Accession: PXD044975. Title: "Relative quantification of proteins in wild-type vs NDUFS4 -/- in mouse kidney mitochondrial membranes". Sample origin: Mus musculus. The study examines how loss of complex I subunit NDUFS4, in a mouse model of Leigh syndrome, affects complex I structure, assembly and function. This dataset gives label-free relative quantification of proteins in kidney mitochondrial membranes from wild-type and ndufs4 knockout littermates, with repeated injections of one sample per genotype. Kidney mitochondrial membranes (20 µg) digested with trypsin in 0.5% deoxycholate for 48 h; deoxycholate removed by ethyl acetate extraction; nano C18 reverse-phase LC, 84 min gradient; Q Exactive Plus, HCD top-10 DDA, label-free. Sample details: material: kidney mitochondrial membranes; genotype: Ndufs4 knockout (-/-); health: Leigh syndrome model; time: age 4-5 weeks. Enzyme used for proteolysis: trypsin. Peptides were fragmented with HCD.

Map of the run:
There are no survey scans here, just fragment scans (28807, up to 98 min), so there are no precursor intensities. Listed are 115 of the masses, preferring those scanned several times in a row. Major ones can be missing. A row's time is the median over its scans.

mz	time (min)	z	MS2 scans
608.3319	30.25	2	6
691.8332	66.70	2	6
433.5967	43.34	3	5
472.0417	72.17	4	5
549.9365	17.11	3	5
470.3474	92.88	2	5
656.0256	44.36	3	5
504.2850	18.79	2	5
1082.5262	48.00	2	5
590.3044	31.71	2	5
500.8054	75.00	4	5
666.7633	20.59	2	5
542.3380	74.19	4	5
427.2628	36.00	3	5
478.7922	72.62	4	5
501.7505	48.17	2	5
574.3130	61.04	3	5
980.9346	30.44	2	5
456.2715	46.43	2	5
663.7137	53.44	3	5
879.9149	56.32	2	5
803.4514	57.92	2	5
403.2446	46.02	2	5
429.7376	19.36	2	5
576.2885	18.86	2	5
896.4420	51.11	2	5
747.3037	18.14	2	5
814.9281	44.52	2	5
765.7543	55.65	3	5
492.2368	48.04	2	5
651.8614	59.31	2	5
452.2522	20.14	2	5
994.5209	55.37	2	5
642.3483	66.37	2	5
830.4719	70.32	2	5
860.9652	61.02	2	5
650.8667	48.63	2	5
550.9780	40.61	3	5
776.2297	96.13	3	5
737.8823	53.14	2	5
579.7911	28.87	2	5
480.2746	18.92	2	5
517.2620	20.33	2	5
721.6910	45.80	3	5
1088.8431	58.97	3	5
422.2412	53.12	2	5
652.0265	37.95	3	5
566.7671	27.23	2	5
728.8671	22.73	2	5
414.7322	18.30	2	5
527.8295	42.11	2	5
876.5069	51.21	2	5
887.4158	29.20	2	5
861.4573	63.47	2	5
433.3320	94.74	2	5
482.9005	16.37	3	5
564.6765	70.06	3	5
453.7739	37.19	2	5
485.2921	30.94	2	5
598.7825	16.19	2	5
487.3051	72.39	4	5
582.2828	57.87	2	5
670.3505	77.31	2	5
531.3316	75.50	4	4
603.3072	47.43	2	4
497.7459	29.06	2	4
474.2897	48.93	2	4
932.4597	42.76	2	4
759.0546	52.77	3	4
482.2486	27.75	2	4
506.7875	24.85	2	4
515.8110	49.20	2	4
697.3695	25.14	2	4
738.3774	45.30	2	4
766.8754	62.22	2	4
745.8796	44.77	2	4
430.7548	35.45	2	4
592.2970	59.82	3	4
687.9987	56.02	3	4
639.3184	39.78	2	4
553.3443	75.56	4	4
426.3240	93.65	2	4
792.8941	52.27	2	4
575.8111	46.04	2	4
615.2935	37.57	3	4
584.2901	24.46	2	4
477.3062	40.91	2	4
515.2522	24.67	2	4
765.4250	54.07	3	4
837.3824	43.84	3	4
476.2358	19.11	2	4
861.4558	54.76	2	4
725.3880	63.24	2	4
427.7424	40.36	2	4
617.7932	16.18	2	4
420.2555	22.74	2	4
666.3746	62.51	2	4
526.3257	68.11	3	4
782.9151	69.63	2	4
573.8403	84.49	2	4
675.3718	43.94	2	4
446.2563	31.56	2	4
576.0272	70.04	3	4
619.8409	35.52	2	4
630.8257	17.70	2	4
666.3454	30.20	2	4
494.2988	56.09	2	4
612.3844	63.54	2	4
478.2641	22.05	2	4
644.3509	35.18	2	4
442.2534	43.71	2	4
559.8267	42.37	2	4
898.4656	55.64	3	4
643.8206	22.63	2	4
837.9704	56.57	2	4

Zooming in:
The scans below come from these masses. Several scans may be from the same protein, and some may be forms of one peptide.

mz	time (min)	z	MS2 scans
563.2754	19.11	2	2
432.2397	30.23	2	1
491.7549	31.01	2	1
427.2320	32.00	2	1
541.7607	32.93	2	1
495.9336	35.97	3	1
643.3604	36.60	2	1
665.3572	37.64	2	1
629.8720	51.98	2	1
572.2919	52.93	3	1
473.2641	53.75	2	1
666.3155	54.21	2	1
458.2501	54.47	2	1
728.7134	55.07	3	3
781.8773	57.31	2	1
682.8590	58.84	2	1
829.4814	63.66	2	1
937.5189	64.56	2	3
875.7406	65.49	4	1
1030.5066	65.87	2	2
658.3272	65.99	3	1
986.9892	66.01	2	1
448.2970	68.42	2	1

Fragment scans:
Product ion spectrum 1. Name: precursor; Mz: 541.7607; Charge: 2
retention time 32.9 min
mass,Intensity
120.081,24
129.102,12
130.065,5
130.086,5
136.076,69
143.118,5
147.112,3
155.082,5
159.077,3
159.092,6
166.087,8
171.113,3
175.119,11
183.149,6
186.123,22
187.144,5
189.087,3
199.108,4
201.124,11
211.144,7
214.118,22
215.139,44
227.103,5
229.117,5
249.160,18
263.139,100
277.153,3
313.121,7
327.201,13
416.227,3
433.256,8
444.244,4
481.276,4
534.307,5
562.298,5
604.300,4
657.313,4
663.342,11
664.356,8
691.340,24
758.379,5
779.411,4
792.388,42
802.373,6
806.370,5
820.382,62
Possible peptides:
1. YLREEEPF | 99%
Source protein: 3-hydroxyisobutyrate dehydrogenase, mitochondrial (Hibadh, Q99L13)
Matched peaks: 263.139 -> y2, 136.076 -> imm(Y), 820.382 -> b6, 792.388 -> a6, 691.340 -> b5, 120.081 -> imm(F), 249.160 -> a2, 663.342 -> a5, 166.087 -> y1, 433.256 -> b3, 802.373 -> b6-H2O, 806.370 -> y6, 227.103 -> EP internal, 534.307 -> a4, 562.298 -> b4, 199.108 -> EP-CO internal, 277.153 -> b2, 416.227 -> b3-NH3

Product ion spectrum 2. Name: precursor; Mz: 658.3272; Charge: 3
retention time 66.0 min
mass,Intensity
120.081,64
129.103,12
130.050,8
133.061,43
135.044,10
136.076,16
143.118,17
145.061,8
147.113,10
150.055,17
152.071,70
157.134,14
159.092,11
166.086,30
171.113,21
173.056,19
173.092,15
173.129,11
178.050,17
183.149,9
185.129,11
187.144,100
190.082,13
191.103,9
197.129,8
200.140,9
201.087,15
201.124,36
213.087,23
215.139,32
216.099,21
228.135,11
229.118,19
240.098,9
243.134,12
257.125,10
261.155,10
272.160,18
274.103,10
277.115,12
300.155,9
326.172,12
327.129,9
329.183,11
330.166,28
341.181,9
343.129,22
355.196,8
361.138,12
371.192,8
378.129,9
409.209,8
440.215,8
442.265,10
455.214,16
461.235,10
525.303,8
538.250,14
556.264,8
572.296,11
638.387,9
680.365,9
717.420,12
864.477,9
Possible peptides:
1. TIDIEPDIETLLSQQSGN | 55%
Source protein: Glutathione peroxidase 1 (Gpx1, P11352), if the peptide is right
Matched peaks: 187.144 -> a2, 133.061 -> y1, 215.139 -> b2, 330.166 -> b3, 173.056 -> y2-NH3, 455.214 -> DIEP internal, 190.082 -> y2, 326.172 -> PDI internal, 277.115 -> y3, 572.296 -> b5, 329.183 -> LSQ internal, 442.265 -> LLSQ internal, 197.129 -> b2-H2O, 556.264 -> PDIET internal

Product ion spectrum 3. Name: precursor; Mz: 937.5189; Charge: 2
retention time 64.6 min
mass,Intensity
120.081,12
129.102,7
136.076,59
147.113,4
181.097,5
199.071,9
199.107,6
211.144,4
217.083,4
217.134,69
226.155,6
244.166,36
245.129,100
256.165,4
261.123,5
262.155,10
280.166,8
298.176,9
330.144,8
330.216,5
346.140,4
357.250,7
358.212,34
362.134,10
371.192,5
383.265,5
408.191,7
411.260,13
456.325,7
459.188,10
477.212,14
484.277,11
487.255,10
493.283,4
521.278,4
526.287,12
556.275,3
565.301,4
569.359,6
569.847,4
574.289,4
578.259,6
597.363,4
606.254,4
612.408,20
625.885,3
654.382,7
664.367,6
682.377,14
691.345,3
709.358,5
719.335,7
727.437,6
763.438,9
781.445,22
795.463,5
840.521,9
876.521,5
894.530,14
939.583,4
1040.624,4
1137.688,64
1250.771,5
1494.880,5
Possible peptides:
1. ESYPFLPTVIDGVVLPK | 99%
Source protein: Carboxylesterase 1D (Ces1d, Q8VCT4)
Matched peaks: 1137.688 -> y11, 136.076 -> imm(Y), 244.166 -> y2, 358.212 -> PFL internal, 612.408 -> y6, 411.260 -> LPTV internal, 526.287 -> PTVID internal, 120.081 -> imm(F), 362.134 -> b3-H2O, 459.188 -> b4-H2O, 298.176 -> PTV internal, 840.521 -> y8, 199.071 -> b2-H2O, 280.166 -> PTV-H2O internal, 129.102 -> y1-H2O, 408.191 -> YPF internal, 456.325 -> y4, 357.250 -> y3, 719.335 -> b6-H2O, 226.155 -> y2-H2O, 727.437 -> y7, 569.359 -> y11²⁺, 371.192 -> DGVV internal, 1250.771 -> y12, 1494.880 -> y14, 147.113 -> y1, 939.583 -> y9, 1040.624 -> y10, 217.083 -> b2, 606.254 -> b5-H2O, 256.165 -> GVV internal, 521.278 -> YPFL internal, 625.885 -> y12²⁺

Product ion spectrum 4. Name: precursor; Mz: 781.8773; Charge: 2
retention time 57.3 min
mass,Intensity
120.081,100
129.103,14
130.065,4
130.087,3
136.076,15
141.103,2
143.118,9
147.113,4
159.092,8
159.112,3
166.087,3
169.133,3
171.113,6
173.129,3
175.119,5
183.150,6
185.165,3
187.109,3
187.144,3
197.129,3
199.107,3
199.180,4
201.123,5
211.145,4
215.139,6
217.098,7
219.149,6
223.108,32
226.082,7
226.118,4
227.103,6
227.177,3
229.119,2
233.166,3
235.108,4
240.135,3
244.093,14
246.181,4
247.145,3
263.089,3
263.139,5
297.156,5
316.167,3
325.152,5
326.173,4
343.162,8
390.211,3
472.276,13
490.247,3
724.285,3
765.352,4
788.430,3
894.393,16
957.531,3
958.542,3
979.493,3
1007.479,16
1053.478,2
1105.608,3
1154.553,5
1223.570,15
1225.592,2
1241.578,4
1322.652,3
Possible peptides:
1. AVIGDHGDEIFSVFG | 99%
Source protein: Carboxylesterase 1D (Ces1d, Q8VCT4)
Matched peaks: 120.081 -> imm(F), 223.108 -> y2, 1007.479 -> b10, 894.393 -> b9, 1223.570 -> b12-H2O, 143.118 -> a2, 217.098 -> FS-H2O internal, 171.113 -> b2, 219.149 -> VF-CO internal, 1154.553 -> b11, 1241.578 -> b12, 765.352 -> b8, 235.108 -> FS internal, 187.109 -> SV internal, 247.145 -> VF internal, 159.112 -> SV-CO internal

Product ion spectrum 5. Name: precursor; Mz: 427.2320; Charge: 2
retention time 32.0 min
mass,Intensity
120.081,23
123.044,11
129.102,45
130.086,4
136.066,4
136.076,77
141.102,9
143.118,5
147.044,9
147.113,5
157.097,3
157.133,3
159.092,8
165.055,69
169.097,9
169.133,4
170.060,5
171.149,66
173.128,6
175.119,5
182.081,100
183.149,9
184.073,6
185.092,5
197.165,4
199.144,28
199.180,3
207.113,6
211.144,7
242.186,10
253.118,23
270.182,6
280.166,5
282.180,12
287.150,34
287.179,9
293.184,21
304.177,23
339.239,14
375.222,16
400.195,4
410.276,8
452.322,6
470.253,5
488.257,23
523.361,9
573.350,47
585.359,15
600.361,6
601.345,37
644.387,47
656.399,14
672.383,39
Possible peptides:
1. FRPSIAY | 90%
Source protein: Isochorismatase domain-containing protein 2A (Isoc2a, P85094)
Matched peaks: 182.081 -> y1, 136.076 -> imm(Y), 644.387 -> a6, 573.350 -> a5, 672.383 -> b6, 601.345 -> b5, 287.150 -> b2-NH3, 488.257 -> b4, 304.177 -> b2, 120.081 -> imm(F), 253.118 -> y2, 470.253 -> b4-H2O

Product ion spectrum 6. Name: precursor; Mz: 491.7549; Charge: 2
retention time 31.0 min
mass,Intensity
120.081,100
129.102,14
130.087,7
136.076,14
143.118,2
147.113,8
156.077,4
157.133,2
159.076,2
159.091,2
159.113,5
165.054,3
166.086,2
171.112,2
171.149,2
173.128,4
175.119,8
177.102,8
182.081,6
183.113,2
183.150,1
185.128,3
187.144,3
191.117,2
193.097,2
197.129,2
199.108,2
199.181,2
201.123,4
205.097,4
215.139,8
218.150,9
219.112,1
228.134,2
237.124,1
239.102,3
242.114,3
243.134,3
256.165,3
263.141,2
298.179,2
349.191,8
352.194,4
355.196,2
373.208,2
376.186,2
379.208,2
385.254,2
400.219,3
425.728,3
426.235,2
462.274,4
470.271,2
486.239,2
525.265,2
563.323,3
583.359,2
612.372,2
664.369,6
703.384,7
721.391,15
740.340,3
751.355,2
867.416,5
Possible peptides:
1. GGFGTTLMAK | 99%
Source protein: 3-hydroxyisobutyrate dehydrogenase, mitochondrial (Hibadh, Q99L13)
Matched peaks: 120.081 -> imm(F), 721.391 -> y7, 129.102 -> y1-H2O, 218.150 -> y2, 147.113 -> y1, 215.139 -> TL internal, 177.102 -> GF-CO internal, 349.191 -> y3, 130.087 -> y1-NH3, 703.384 -> y7-H2O, 664.369 -> y6, 462.274 -> y4, 352.194 -> y7-H2O²⁺, 201.123 -> y2-NH3, 205.097 -> GF internal, 563.323 -> y5, 187.144 -> TL-CO internal, 425.728 -> y8-H2O²⁺, 197.129 -> TL-H2O internal, 373.208 -> GTTL internal, 159.076 -> GT internal

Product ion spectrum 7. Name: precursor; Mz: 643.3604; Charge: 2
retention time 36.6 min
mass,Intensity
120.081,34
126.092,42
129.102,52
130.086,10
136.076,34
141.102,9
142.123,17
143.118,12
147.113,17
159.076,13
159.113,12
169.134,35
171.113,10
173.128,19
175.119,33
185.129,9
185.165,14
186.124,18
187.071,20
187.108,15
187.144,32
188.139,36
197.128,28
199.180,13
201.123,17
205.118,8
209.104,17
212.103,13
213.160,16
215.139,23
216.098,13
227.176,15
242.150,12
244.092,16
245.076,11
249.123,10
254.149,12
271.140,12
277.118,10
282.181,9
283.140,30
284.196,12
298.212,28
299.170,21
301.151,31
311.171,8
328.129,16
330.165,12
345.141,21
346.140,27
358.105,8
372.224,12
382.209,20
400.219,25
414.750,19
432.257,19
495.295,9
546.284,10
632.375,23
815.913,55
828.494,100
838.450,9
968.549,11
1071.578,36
Possible peptides:
1. LTGGEPVSLGSLR | 80%
Source protein: Glutathione peroxidase 1 (Gpx1, P11352), if the peptide is right
Matched peaks: 828.494 -> y8, 1071.578 -> y11, 175.119 -> y1, 187.144 -> a2, 197.128 -> b2-H2O, 632.375 -> y6, 215.139 -> b2, 345.141 -> TGGE internal, 414.750 -> y8²⁺, 432.257 -> y4, 244.092 -> GGE internal, 216.098 -> TGG internal, 254.149 -> b3-H2O, 311.171 -> b4-H2O

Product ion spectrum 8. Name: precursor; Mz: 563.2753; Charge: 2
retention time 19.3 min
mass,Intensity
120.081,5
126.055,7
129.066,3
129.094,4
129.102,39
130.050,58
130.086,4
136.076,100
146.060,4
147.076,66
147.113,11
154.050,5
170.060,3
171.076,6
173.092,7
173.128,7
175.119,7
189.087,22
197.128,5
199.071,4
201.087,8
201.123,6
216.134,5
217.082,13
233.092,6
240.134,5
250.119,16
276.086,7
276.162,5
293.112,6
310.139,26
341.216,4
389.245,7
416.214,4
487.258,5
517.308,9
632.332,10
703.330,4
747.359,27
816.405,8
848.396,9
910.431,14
Possible peptides:
1. SKAEAESLYQ | 99%
Source protein: Keratin, type II cytoskeletal 1 (KRT1, P04264, Homo sapiens) (or a close relative), a common contaminant
Matched peaks: 136.076 -> imm(Y), 147.076 -> y1, 130.050 -> y1-NH3, 310.139 -> y2, 189.087 -> ES-CO internal, 910.431 -> y8, 217.082 -> ES internal, 816.405 -> b8, 201.087 -> AE internal, 173.092 -> AE-CO internal, 173.128 -> SL-CO internal, 201.123 -> SL internal, 293.112 -> y2-NH3, 216.134 -> b2, 487.258 -> b5, 199.071 -> ES-H2O internal, 703.330 -> b7, 416.214 -> b4, 129.066 -> y1-H2O

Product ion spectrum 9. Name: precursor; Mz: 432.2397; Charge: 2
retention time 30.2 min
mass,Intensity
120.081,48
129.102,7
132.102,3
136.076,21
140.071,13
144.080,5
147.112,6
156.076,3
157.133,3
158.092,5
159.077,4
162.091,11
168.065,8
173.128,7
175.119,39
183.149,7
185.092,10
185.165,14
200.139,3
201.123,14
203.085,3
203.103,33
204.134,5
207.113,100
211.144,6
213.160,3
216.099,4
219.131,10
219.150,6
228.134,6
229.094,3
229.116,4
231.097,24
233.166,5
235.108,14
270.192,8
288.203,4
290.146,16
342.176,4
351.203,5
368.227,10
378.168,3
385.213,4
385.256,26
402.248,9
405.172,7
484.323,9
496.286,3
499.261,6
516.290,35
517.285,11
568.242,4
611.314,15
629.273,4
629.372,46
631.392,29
Possible peptides:
1. SFINNLR | 99%
Source protein: Keratin, type II cytoskeletal 1 (KRT1, P04264, Homo sapiens) (or a close relative), a common contaminant
Matched peaks: 207.113 -> a2, 120.081 -> imm(F), 629.372 -> y5, 175.119 -> y1, 516.290 -> y4, 235.108 -> b2, 402.248 -> y3, 270.192 -> y2-H2O, 499.261 -> y4-NH3, 228.134 -> IN internal, 158.092 -> y1-NH3, 288.203 -> y2, 342.176 -> INN internal, 229.094 -> NN internal, 200.139 -> IN-CO internal

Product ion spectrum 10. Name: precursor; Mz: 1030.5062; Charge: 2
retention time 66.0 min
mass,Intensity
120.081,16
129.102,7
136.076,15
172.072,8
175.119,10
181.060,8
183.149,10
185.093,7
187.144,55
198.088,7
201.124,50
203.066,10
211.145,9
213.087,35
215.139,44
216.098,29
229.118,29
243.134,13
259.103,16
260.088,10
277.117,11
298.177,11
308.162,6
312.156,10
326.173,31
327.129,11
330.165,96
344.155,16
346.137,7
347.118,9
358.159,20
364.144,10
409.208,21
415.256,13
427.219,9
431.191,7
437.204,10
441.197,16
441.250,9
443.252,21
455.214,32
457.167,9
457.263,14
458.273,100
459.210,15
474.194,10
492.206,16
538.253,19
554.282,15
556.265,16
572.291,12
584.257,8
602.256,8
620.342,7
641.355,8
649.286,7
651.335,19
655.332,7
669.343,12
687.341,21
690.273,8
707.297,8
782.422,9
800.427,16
Possible peptides:
1. TIDIEPDIETLLSQQSGNS | 98%
Source protein: Glutathione peroxidase 1 (Gpx1, P11352)
Matched peaks: 330.165 -> b3, 187.144 -> a2, 215.139 -> b2, 455.214 -> DIEP internal, 326.173 -> PDI internal, 443.252 -> b4, 358.159 -> DIE internal, 651.335 -> b6-H2O, 492.206 -> y5, 344.155 -> SQQ internal, 259.103 -> y3-H2O, 554.282 -> b5-H2O, 459.210 -> DIET internal, 457.263 -> IETL internal, 415.256 -> a4, 669.343 -> b6, 572.291 -> b5, 277.117 -> y3, 260.088 -> y3-NH3, 364.144 -> y4, 203.066 -> y2-NH3, 474.194 -> y5-H2O, 312.156 -> b3-H2O, 347.118 -> y4-NH3, 707.297 -> y7, 690.273 -> y7-NH3, 602.256 -> y6-H2O, 346.137 -> y4-H2O, 431.191 -> SQQS internal

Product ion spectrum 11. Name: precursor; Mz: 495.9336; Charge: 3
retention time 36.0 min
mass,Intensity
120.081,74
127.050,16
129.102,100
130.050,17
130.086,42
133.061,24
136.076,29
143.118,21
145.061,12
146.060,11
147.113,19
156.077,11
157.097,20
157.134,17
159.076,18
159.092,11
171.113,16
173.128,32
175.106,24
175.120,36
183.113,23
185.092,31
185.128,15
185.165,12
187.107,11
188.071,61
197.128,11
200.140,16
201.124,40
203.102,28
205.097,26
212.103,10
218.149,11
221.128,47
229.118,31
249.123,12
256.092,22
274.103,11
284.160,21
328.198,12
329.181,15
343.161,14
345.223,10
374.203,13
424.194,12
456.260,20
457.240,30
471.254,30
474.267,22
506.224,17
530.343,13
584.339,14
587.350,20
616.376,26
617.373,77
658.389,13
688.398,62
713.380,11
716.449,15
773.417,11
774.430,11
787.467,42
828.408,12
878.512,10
Possible peptides:
1. KLNDLEDALQQAK | 99%
Source protein: Keratin, type II cytoskeletal 1 (KRT1, P04264, Homo sapiens) (or a close relative), a common contaminant
Matched peaks: 129.102 -> y1-H2O, 130.086 -> y1-NH3, 201.124 -> y2-NH3, 457.240 -> y4-NH3, 471.254 -> b4, 474.267 -> y4, 284.160 -> b5-NH3²⁺, 587.350 -> y5, 147.113 -> y1, 200.140 -> y2-H2O, 329.181 -> y3-NH3, 584.339 -> b5, 343.161 -> LND internal, 658.389 -> y6, 828.408 -> b7, 328.198 -> y3-H2O, 773.417 -> y7, 713.380 -> b6, 218.149 -> y2

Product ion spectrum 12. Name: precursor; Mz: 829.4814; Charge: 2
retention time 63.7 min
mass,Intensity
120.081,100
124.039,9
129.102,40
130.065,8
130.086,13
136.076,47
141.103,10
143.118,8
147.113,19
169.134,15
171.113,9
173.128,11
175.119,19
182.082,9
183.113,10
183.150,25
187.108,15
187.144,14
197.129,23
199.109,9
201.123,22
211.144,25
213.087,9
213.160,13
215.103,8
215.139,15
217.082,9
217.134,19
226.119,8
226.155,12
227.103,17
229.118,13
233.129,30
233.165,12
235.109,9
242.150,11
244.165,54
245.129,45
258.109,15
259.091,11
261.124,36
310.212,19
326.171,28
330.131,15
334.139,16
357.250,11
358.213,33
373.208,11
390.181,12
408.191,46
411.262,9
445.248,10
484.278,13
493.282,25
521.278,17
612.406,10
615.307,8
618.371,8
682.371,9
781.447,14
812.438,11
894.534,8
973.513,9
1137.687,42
Compared with scan 3, the neutral mass is about 216.08 Da lighter. Shared peaks include that scan's y1, y2, y3, y6 and y11.
Possible peptides:
1. YPFLPTVIDGVVLPK | 95%
Source protein: Carboxylesterase 1D (Ces1d, Q8VCT4)
Matched peaks: 120.081 -> imm(F), 244.165 -> y2, 136.076 -> imm(Y), 408.191 -> b3, 1137.687 -> y11, 129.102 -> y1-H2O, 261.124 -> b2, 358.213 -> PFL internal, 233.129 -> a2, 493.282 -> a4, 310.212 -> VLP internal, 147.113 -> y1, 521.278 -> b4, 130.086 -> y1-NH3, 390.181 -> b3-H2O, 226.155 -> y2-H2O, 357.250 -> y3, 612.406 -> y6, 411.262 -> LPTV internal

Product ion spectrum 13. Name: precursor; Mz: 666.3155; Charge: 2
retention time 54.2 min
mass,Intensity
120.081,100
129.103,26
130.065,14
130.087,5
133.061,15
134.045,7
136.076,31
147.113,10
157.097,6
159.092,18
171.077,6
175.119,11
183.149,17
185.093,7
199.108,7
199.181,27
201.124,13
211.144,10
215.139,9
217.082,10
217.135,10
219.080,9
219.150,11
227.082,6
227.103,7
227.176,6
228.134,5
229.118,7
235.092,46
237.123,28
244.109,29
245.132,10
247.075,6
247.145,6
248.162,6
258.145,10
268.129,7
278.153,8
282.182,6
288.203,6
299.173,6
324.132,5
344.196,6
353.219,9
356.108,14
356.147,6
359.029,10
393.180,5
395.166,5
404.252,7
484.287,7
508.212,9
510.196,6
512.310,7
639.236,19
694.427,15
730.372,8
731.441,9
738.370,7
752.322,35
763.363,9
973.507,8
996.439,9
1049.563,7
Possible peptides:
1. ADHADEIPFVFA | 99%
Source protein: Acylcarnitine hydrolase (Ces2c, Q91WG0)
Matched peaks: 120.081 -> imm(F), 752.322 -> b7, 237.123 -> y2, 639.236 -> b6, 996.439 -> b9, 510.196 -> b5, 344.196 -> PFV internal, 324.132 -> b3, 395.166 -> b4

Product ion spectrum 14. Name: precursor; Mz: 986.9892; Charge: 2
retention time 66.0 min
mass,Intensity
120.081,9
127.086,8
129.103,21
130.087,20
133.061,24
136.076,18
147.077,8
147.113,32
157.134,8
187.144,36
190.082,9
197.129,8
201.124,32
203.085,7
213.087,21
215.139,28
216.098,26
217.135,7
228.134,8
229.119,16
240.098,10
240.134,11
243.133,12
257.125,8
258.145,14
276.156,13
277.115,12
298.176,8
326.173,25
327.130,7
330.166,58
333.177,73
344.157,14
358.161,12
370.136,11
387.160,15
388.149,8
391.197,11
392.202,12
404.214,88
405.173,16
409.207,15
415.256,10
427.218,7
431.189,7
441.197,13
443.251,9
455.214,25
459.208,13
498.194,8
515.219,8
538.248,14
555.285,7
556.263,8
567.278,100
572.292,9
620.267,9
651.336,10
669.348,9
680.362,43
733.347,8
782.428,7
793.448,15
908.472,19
Against scan 10, this peptide measures about 87.03 Da lighter. Recurring here: scan 10's b2, b3, b4, b5 and b6. Moved by the same mass: that scan's y3 to 190.082 (y2 here), y4 to 277.115 (y3 here), y5 to 405.173 (y4 here), y7 to 620.267 (y6 here).
Possible peptides:
1. TIDIEPDIETLLSQQSGN | 98%
Source protein: Glutathione peroxidase 1 (Gpx1, P11352)
Matched peaks: 330.166 -> b3, 187.144 -> a2, 215.139 -> b2, 455.214 -> DIEP internal, 326.173 -> PDI internal, 133.061 -> y1, 405.173 -> y4, 387.160 -> y4-H2O, 344.157 -> SQQ internal, 459.208 -> DIET internal, 358.161 -> DIE internal, 277.115 -> y3, 415.256 -> a4, 651.336 -> b6-H2O, 190.082 -> y2, 669.348 -> b6, 572.292 -> b5, 620.267 -> y6, 443.251 -> b4, 515.219 -> y5-H2O, 388.149 -> y4-NH3, 733.347 -> y7, 556.263 -> PDIET internal, 197.129 -> b2-H2O, 431.189 -> SQQS internal

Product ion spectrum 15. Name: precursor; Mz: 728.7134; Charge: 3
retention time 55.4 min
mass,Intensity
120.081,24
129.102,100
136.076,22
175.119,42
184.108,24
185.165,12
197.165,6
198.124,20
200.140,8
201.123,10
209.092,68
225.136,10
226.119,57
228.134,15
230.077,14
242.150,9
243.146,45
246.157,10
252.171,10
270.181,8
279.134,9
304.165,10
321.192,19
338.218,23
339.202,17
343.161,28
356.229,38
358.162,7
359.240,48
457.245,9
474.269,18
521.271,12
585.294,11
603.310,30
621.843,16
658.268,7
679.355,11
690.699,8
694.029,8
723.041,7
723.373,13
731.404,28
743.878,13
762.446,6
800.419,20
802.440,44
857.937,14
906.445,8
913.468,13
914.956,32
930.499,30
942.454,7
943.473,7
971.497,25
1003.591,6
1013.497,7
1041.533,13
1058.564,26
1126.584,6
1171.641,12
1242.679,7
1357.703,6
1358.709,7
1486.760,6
Possible peptides:
1. NKLNDLEDALQQAKEDLAR | 99%
Source protein: Keratin, type II cytoskeletal 1 (KRT1, P04264, Homo sapiens) (or a close relative), a common contaminant
Matched peaks: 226.119 -> b2-NH3, 359.240 -> y3, 243.146 -> b2, 802.440 -> y7, 175.119 -> y1, 356.229 -> b3, 914.956 -> y16²⁺, 603.310 -> y5, 930.499 -> y8, 343.161 -> LND internal, 731.404 -> y6, 1058.564 -> y9, 971.497 -> y17²⁺, 338.218 -> b3-H2O, 800.419 -> y14²⁺, 474.269 -> y4, 339.202 -> b3-NH3, 621.843 -> y11²⁺, 228.134 -> LN internal, 230.077 -> ND internal, 857.937 -> y15²⁺, 723.373 -> precursor-NH3³⁺ iso1, 743.878 -> y13²⁺, 1041.533 -> y9-NH3, 521.271 -> y9-NH3²⁺, 1171.641 -> y10, 679.355 -> y12²⁺, 585.294 -> b5, 225.136 -> b2-H2O, 246.157 -> y2, 242.150 -> LQ internal, 457.245 -> y4-NH3, 690.699 -> y18³⁺, 200.140 -> AK internal, 906.445 -> y16-NH3²⁺, 1013.497 -> b9, 1242.679 -> y11, 942.454 -> b8, 1358.709 -> y12 iso1, 358.162 -> DLE internal, 723.041 -> precursor-NH3³⁺, 1486.760 -> y13, 1126.584 -> b10, 1357.703 -> y12

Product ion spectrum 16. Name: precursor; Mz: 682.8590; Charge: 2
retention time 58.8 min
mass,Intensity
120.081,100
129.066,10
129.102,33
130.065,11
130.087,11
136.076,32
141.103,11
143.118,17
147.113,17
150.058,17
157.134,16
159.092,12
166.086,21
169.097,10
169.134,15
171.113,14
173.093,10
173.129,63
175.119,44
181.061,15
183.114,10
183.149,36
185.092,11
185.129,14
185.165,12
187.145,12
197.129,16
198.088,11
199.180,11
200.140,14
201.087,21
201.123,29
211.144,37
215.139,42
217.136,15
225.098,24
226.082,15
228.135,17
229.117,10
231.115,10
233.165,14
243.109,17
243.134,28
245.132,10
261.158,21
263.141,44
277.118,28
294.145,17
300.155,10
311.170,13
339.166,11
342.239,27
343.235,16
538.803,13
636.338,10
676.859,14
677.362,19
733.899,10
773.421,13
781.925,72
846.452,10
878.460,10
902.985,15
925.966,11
Possible peptides:
1. ELLMLEN(deam)FIGGK | 30%
Source protein: 2-aminomuconic semialdehyde dehydrogenase (Aldh8a1, Q8BH00), if the peptide is right
Matched peaks: 120.081 -> imm(F), 215.139 -> a2, 129.102 -> y1-H2O, 243.134 -> b2, 261.158 -> y3, 147.113 -> y1, 130.087 -> y1-NH3, 878.460 -> y8, 636.338 -> y6

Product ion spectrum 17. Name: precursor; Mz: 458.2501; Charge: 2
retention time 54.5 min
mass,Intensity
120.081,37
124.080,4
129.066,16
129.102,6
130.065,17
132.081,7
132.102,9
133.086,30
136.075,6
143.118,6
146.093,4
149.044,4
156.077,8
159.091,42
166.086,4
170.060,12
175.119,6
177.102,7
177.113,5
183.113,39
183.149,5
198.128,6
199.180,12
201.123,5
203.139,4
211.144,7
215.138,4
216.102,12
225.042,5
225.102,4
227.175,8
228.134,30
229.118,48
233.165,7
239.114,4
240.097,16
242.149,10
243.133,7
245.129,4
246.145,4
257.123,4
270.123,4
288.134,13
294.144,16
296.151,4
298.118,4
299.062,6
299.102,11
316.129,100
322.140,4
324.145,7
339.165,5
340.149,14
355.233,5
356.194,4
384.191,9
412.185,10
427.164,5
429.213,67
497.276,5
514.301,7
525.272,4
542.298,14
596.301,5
Possible peptides:
1. WELLQQV | 90%
Source protein: Keratin, type II cytoskeletal 1 (KRT1, P04264, Homo sapiens) (or a close relative), a common contaminant
Matched peaks: 316.129 -> b2, 429.213 -> b3, 229.118 -> y2-NH3, 159.091 -> imm(W), 228.134 -> y2-H2O, 542.298 -> b4, 288.134 -> a2, 514.301 -> a4, 355.233 -> LLQ internal, 356.194 -> y3-H2O, 298.118 -> b2-H2O, 246.145 -> y2

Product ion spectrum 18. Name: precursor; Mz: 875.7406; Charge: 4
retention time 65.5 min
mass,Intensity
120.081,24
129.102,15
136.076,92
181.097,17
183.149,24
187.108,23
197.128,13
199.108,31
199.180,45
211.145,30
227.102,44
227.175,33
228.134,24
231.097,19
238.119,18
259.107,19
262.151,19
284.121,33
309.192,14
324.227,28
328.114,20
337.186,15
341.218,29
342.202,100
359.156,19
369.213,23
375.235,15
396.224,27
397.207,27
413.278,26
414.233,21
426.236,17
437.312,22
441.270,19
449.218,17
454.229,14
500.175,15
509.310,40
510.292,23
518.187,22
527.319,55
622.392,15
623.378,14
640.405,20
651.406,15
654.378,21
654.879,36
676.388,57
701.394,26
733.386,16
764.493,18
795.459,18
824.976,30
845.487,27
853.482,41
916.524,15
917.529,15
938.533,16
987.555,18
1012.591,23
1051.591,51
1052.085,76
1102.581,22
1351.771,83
Possible peptides:
1. LLDVPILLTEQYPEGLGPTVPELGAQGIRPVSK | 90%
Source protein: Isochorismatase domain-containing protein 2A (Isoc2a, P85094)
Matched peaks: 342.202 -> b3, 136.076 -> imm(Y), 1351.771 -> y13, 1052.085 -> y21²⁺ iso1, 676.388 -> y13²⁺, 1051.591 -> y21²⁺, 199.180 -> a2, 853.482 -> y17²⁺, 227.175 -> b2, 824.976 -> y16²⁺, 324.227 -> PIL internal, 397.207 -> PEGL internal, 701.394 -> y21³⁺, 413.278 -> a4, 228.134 -> GLG internal, 1012.591 -> y10, 369.213 -> LGPT internal, 437.312 -> PILL internal, 359.156 -> TEQ internal, 441.270 -> b4, 764.493 -> b7, 938.533 -> y19²⁺, 129.102 -> y1-H2O, 651.406 -> b6, 454.229 -> PEGLG internal

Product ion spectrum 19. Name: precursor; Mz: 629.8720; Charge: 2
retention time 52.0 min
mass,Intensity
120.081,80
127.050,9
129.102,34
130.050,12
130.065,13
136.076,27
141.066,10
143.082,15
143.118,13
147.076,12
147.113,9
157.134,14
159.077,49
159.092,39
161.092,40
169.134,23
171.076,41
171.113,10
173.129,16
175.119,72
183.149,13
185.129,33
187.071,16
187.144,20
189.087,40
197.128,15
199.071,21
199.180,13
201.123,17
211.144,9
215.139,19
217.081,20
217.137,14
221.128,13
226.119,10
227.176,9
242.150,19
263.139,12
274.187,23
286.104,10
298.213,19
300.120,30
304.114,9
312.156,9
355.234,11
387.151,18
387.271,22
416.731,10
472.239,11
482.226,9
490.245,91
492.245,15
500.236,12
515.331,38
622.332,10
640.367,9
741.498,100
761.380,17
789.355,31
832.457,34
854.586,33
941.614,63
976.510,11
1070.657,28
Possible peptides:
1. TSESLILQLVR | 99%
Source protein: Isochorismatase domain-containing protein 2A (Isoc2a, P85094)
Matched peaks: 741.498 -> y6, 175.119 -> y1, 941.614 -> y8, 171.076 -> b2-H2O, 189.087 -> b2, 161.092 -> a2, 515.331 -> y4, 854.586 -> y7, 300.120 -> b3-H2O, 1070.657 -> y9, 274.187 -> y2, 387.271 -> y3, 387.151 -> b4-H2O, 500.236 -> b5-H2O, 355.234 -> ILQ internal, 286.104 -> SES-H2O internal, 304.114 -> SES internal

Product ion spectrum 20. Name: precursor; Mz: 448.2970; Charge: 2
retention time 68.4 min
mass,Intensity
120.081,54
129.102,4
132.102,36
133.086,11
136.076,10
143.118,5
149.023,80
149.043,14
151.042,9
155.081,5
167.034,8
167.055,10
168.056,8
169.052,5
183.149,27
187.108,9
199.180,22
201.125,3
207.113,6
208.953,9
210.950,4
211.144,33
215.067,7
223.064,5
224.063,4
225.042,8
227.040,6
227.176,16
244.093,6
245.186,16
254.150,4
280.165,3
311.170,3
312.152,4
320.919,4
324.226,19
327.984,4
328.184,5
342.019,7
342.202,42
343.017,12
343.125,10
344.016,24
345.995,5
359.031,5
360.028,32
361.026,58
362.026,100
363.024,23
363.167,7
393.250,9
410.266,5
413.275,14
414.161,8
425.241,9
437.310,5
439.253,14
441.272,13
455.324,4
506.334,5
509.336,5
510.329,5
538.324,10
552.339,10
Against scan 18, this peptide measures about 2604.35 Da lighter. Recurring here: that scan's b2, b3 and b4.
Possible peptides:
1. LLDVPILL | 99%
Source protein: Isochorismatase domain-containing protein 2A (Isoc2a, P85094)
Matched peaks: 342.202 -> b3, 132.102 -> y1, 199.180 -> a2, 245.186 -> y2, 227.176 -> b2, 413.275 -> a4, 441.272 -> b4, 538.324 -> b5, 510.329 -> a5, 437.310 -> y4-H2O, 455.324 -> y4

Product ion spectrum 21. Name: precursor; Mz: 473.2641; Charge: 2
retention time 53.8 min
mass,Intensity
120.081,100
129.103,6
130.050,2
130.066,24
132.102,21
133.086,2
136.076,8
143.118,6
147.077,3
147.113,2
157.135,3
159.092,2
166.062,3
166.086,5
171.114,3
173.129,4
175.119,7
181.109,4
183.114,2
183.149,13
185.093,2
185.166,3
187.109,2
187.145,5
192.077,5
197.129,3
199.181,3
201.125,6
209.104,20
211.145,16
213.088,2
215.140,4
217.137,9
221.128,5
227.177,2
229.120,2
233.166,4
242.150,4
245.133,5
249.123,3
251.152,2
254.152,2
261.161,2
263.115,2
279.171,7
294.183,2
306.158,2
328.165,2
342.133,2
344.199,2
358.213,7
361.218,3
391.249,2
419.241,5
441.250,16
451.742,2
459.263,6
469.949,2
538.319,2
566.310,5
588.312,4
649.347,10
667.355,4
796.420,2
Possible peptides:
1. AHPLFTFL | 99%
Source protein: Glutathione peroxidase 1 (Gpx1, P11352)
Matched peaks: 120.081 -> imm(F), 132.102 -> y1, 209.104 -> b2, 211.145 -> PL internal, 183.149 -> PL-CO internal, 649.347 -> b6-H2O, 358.213 -> PLF internal, 279.171 -> y2, 459.263 -> PLFT internal, 566.310 -> b5, 419.241 -> b4, 221.128 -> FT-CO internal, 667.355 -> b6, 181.109 -> a2, 249.123 -> FT internal, 306.158 -> b3, 261.161 -> y2-H2O, 391.249 -> a4, 796.420 -> b7-H2O

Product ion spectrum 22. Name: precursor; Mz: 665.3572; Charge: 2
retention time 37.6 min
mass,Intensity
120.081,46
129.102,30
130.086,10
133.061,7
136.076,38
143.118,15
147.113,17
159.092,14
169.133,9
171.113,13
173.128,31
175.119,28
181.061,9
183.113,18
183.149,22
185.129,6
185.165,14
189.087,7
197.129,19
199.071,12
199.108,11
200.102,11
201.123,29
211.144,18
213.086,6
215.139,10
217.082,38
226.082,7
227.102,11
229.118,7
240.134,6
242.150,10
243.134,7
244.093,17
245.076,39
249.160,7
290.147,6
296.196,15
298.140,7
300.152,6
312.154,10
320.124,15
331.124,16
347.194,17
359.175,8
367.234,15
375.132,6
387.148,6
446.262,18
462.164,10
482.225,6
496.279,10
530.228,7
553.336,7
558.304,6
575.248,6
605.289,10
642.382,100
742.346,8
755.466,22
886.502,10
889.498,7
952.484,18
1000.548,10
Possible peptides:
1. ISENMIPVVAEK | 99%
Source protein: Carboxylesterase 1D (Ces1d, Q8VCT4)
Matched peaks: 642.382 -> y6, 173.128 -> a2, 129.102 -> y1-H2O, 201.123 -> b2, 755.466 -> y7, 183.113 -> b2-H2O, 446.262 -> y4, 147.113 -> y1, 347.194 -> y3, 331.124 -> SEN internal, 296.196 -> PVV internal, 367.234 -> PVVA internal, 312.154 -> b3-H2O, 496.279 -> PVVAE internal, 886.502 -> y8, 130.086 -> y1-NH3, 462.164 -> SENM internal, 1000.548 -> y9, 359.175 -> NMI internal, 375.132 -> ENM internal, 575.248 -> b5

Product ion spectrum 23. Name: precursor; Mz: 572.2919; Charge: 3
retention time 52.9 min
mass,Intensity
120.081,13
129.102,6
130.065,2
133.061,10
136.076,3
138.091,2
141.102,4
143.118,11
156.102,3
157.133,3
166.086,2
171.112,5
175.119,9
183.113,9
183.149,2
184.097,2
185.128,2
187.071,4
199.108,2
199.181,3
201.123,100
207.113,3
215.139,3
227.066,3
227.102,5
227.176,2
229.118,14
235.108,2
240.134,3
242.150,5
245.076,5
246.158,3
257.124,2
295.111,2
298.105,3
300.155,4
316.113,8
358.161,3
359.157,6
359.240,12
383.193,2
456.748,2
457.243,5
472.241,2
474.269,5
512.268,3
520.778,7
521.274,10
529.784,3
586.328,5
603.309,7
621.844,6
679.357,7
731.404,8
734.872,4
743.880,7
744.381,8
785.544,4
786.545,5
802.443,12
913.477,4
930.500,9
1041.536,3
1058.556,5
Compared with scan 15, this peptide measures about 469.26 Da lighter. The peaks in common include scan 15's y5, y6, y7, y8, y9, y11²⁺, y12²⁺ and y13²⁺.
Possible peptides:
1. DLEDALQQAKEDLAR | 99%
Source protein: Keratin, type II cytoskeletal 1 (KRT1, P04264, Homo sapiens) (or a close relative), a common contaminant
Matched peaks: 201.123 -> a2, 229.118 -> b2, 359.240 -> y3, 802.443 -> y7, 521.274 -> y9-NH3²⁺, 930.500 -> y8, 175.119 -> y1, 316.113 -> EDA internal, 731.404 -> y6, 744.381 -> y13²⁺ iso1, 679.357 -> y12²⁺, 743.880 -> y13²⁺, 603.309 -> y5, 520.778 -> y9-H2O²⁺, 621.844 -> y11²⁺, 245.076 -> ED internal, 586.328 -> y10²⁺, 474.269 -> y4, 242.150 -> LQ internal, 457.243 -> y4-NH3, 1058.556 -> y9, 913.477 -> y8-NH3, 734.872 -> y13-H2O²⁺, 300.155 -> DAL internal, 187.071 -> DA internal, 529.784 -> y9²⁺, 298.105 -> EDA-H2O internal, 227.066 -> ED-H2O internal, 157.133 -> AL-CO internal, 358.161 -> b3, 1041.536 -> y9-NH3, 246.158 -> y2, 257.124 -> QQ internal, 185.128 -> AL internal, 456.748 -> y8-H2O²⁺

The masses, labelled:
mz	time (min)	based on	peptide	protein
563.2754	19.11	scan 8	SKAEAESLYQ	KRT1 of Homo sapiens (or a close relative), a contaminant
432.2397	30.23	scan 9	SFINNLR	KRT1 of Homo sapiens (or a close relative), a contaminant
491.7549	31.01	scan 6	GGFGTTLMAK	Hibadh
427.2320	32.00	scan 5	FRPSIAY	Isoc2a
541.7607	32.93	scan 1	YLREEEPF	Hibadh
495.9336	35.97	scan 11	KLNDLEDALQQAK	KRT1 of Homo sapiens (or a close relative), a contaminant
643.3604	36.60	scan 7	LTGGEPVSLGSLR (uncertain)	Gpx1, if the peptide is right
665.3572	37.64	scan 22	ISENMIPVVAEK	Ces1d
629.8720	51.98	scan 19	TSESLILQLVR	Isoc2a
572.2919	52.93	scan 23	DLEDALQQAKEDLAR	KRT1 of Homo sapiens (or a close relative), a contaminant
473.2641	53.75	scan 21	AHPLFTFL	Gpx1
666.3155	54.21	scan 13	ADHADEIPFVFA	Ces2c
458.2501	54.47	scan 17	WELLQQV	KRT1 of Homo sapiens (or a close relative), a contaminant
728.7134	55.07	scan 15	NKLNDLEDALQQAKEDLAR	KRT1 of Homo sapiens (or a close relative), a contaminant
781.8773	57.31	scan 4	AVIGDHGDEIFSVFG	Ces1d
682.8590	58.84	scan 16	ELLMLEN(deam)FIGGK (only a guess)	Aldh8a1, if the peptide is right
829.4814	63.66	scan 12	YPFLPTVIDGVVLPK	Ces1d
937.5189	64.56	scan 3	ESYPFLPTVIDGVVLPK	Ces1d
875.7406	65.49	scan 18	LLDVPILLTEQYPEGLGPTVPELGAQGIRPVSK	Isoc2a
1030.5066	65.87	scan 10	TIDIEPDIETLLSQQSGNS	Gpx1
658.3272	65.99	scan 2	TIDIEPDIETLLSQQSGN (uncertain)	Gpx1, if the peptide is right
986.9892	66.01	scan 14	TIDIEPDIETLLSQQSGN	Gpx1
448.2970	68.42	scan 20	LLDVPILL	Isoc2a

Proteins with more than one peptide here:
- Scans 1 and 6: 2 peptides of 3-hydroxyisobutyrate dehydrogenase, mitochondrial (Hibadh, Q99L13). These scans cover residues 274-283 and 328-335 of its 335 residues.
- Scans 3, 4, 12 and 22: 4 peptides of Carboxylesterase 1D (Ces1d, Q8VCT4). These scans cover residues 313-329, 389-400 and 461-475 of its 565 residues.
- Scans 5, 18, 19 and 20: 4 peptides of Isochorismatase domain-containing protein 2A (Isoc2a, P85094). These scans cover residues 27-33, 50-82 and 160-170 of its 206 residues.
- Scans 8, 9, 11, 15, 17 and 23: 6 peptides of Keratin, type II cytoskeletal 1 (KRT1, P04264, Homo sapiens), a common contaminant. These scans cover residues 212-218, 233-239, 365-374 and 442-460 of its 644 residues. 1 of the peptides could also come from a close relative.
- Scans 10, 14 and 21: 3 peptides of Glutathione peroxidase 1 (Gpx1, P11352). These scans cover residues 120-127 and 183-201 of its 201 residues. Scans 2 and 7 may belong here too.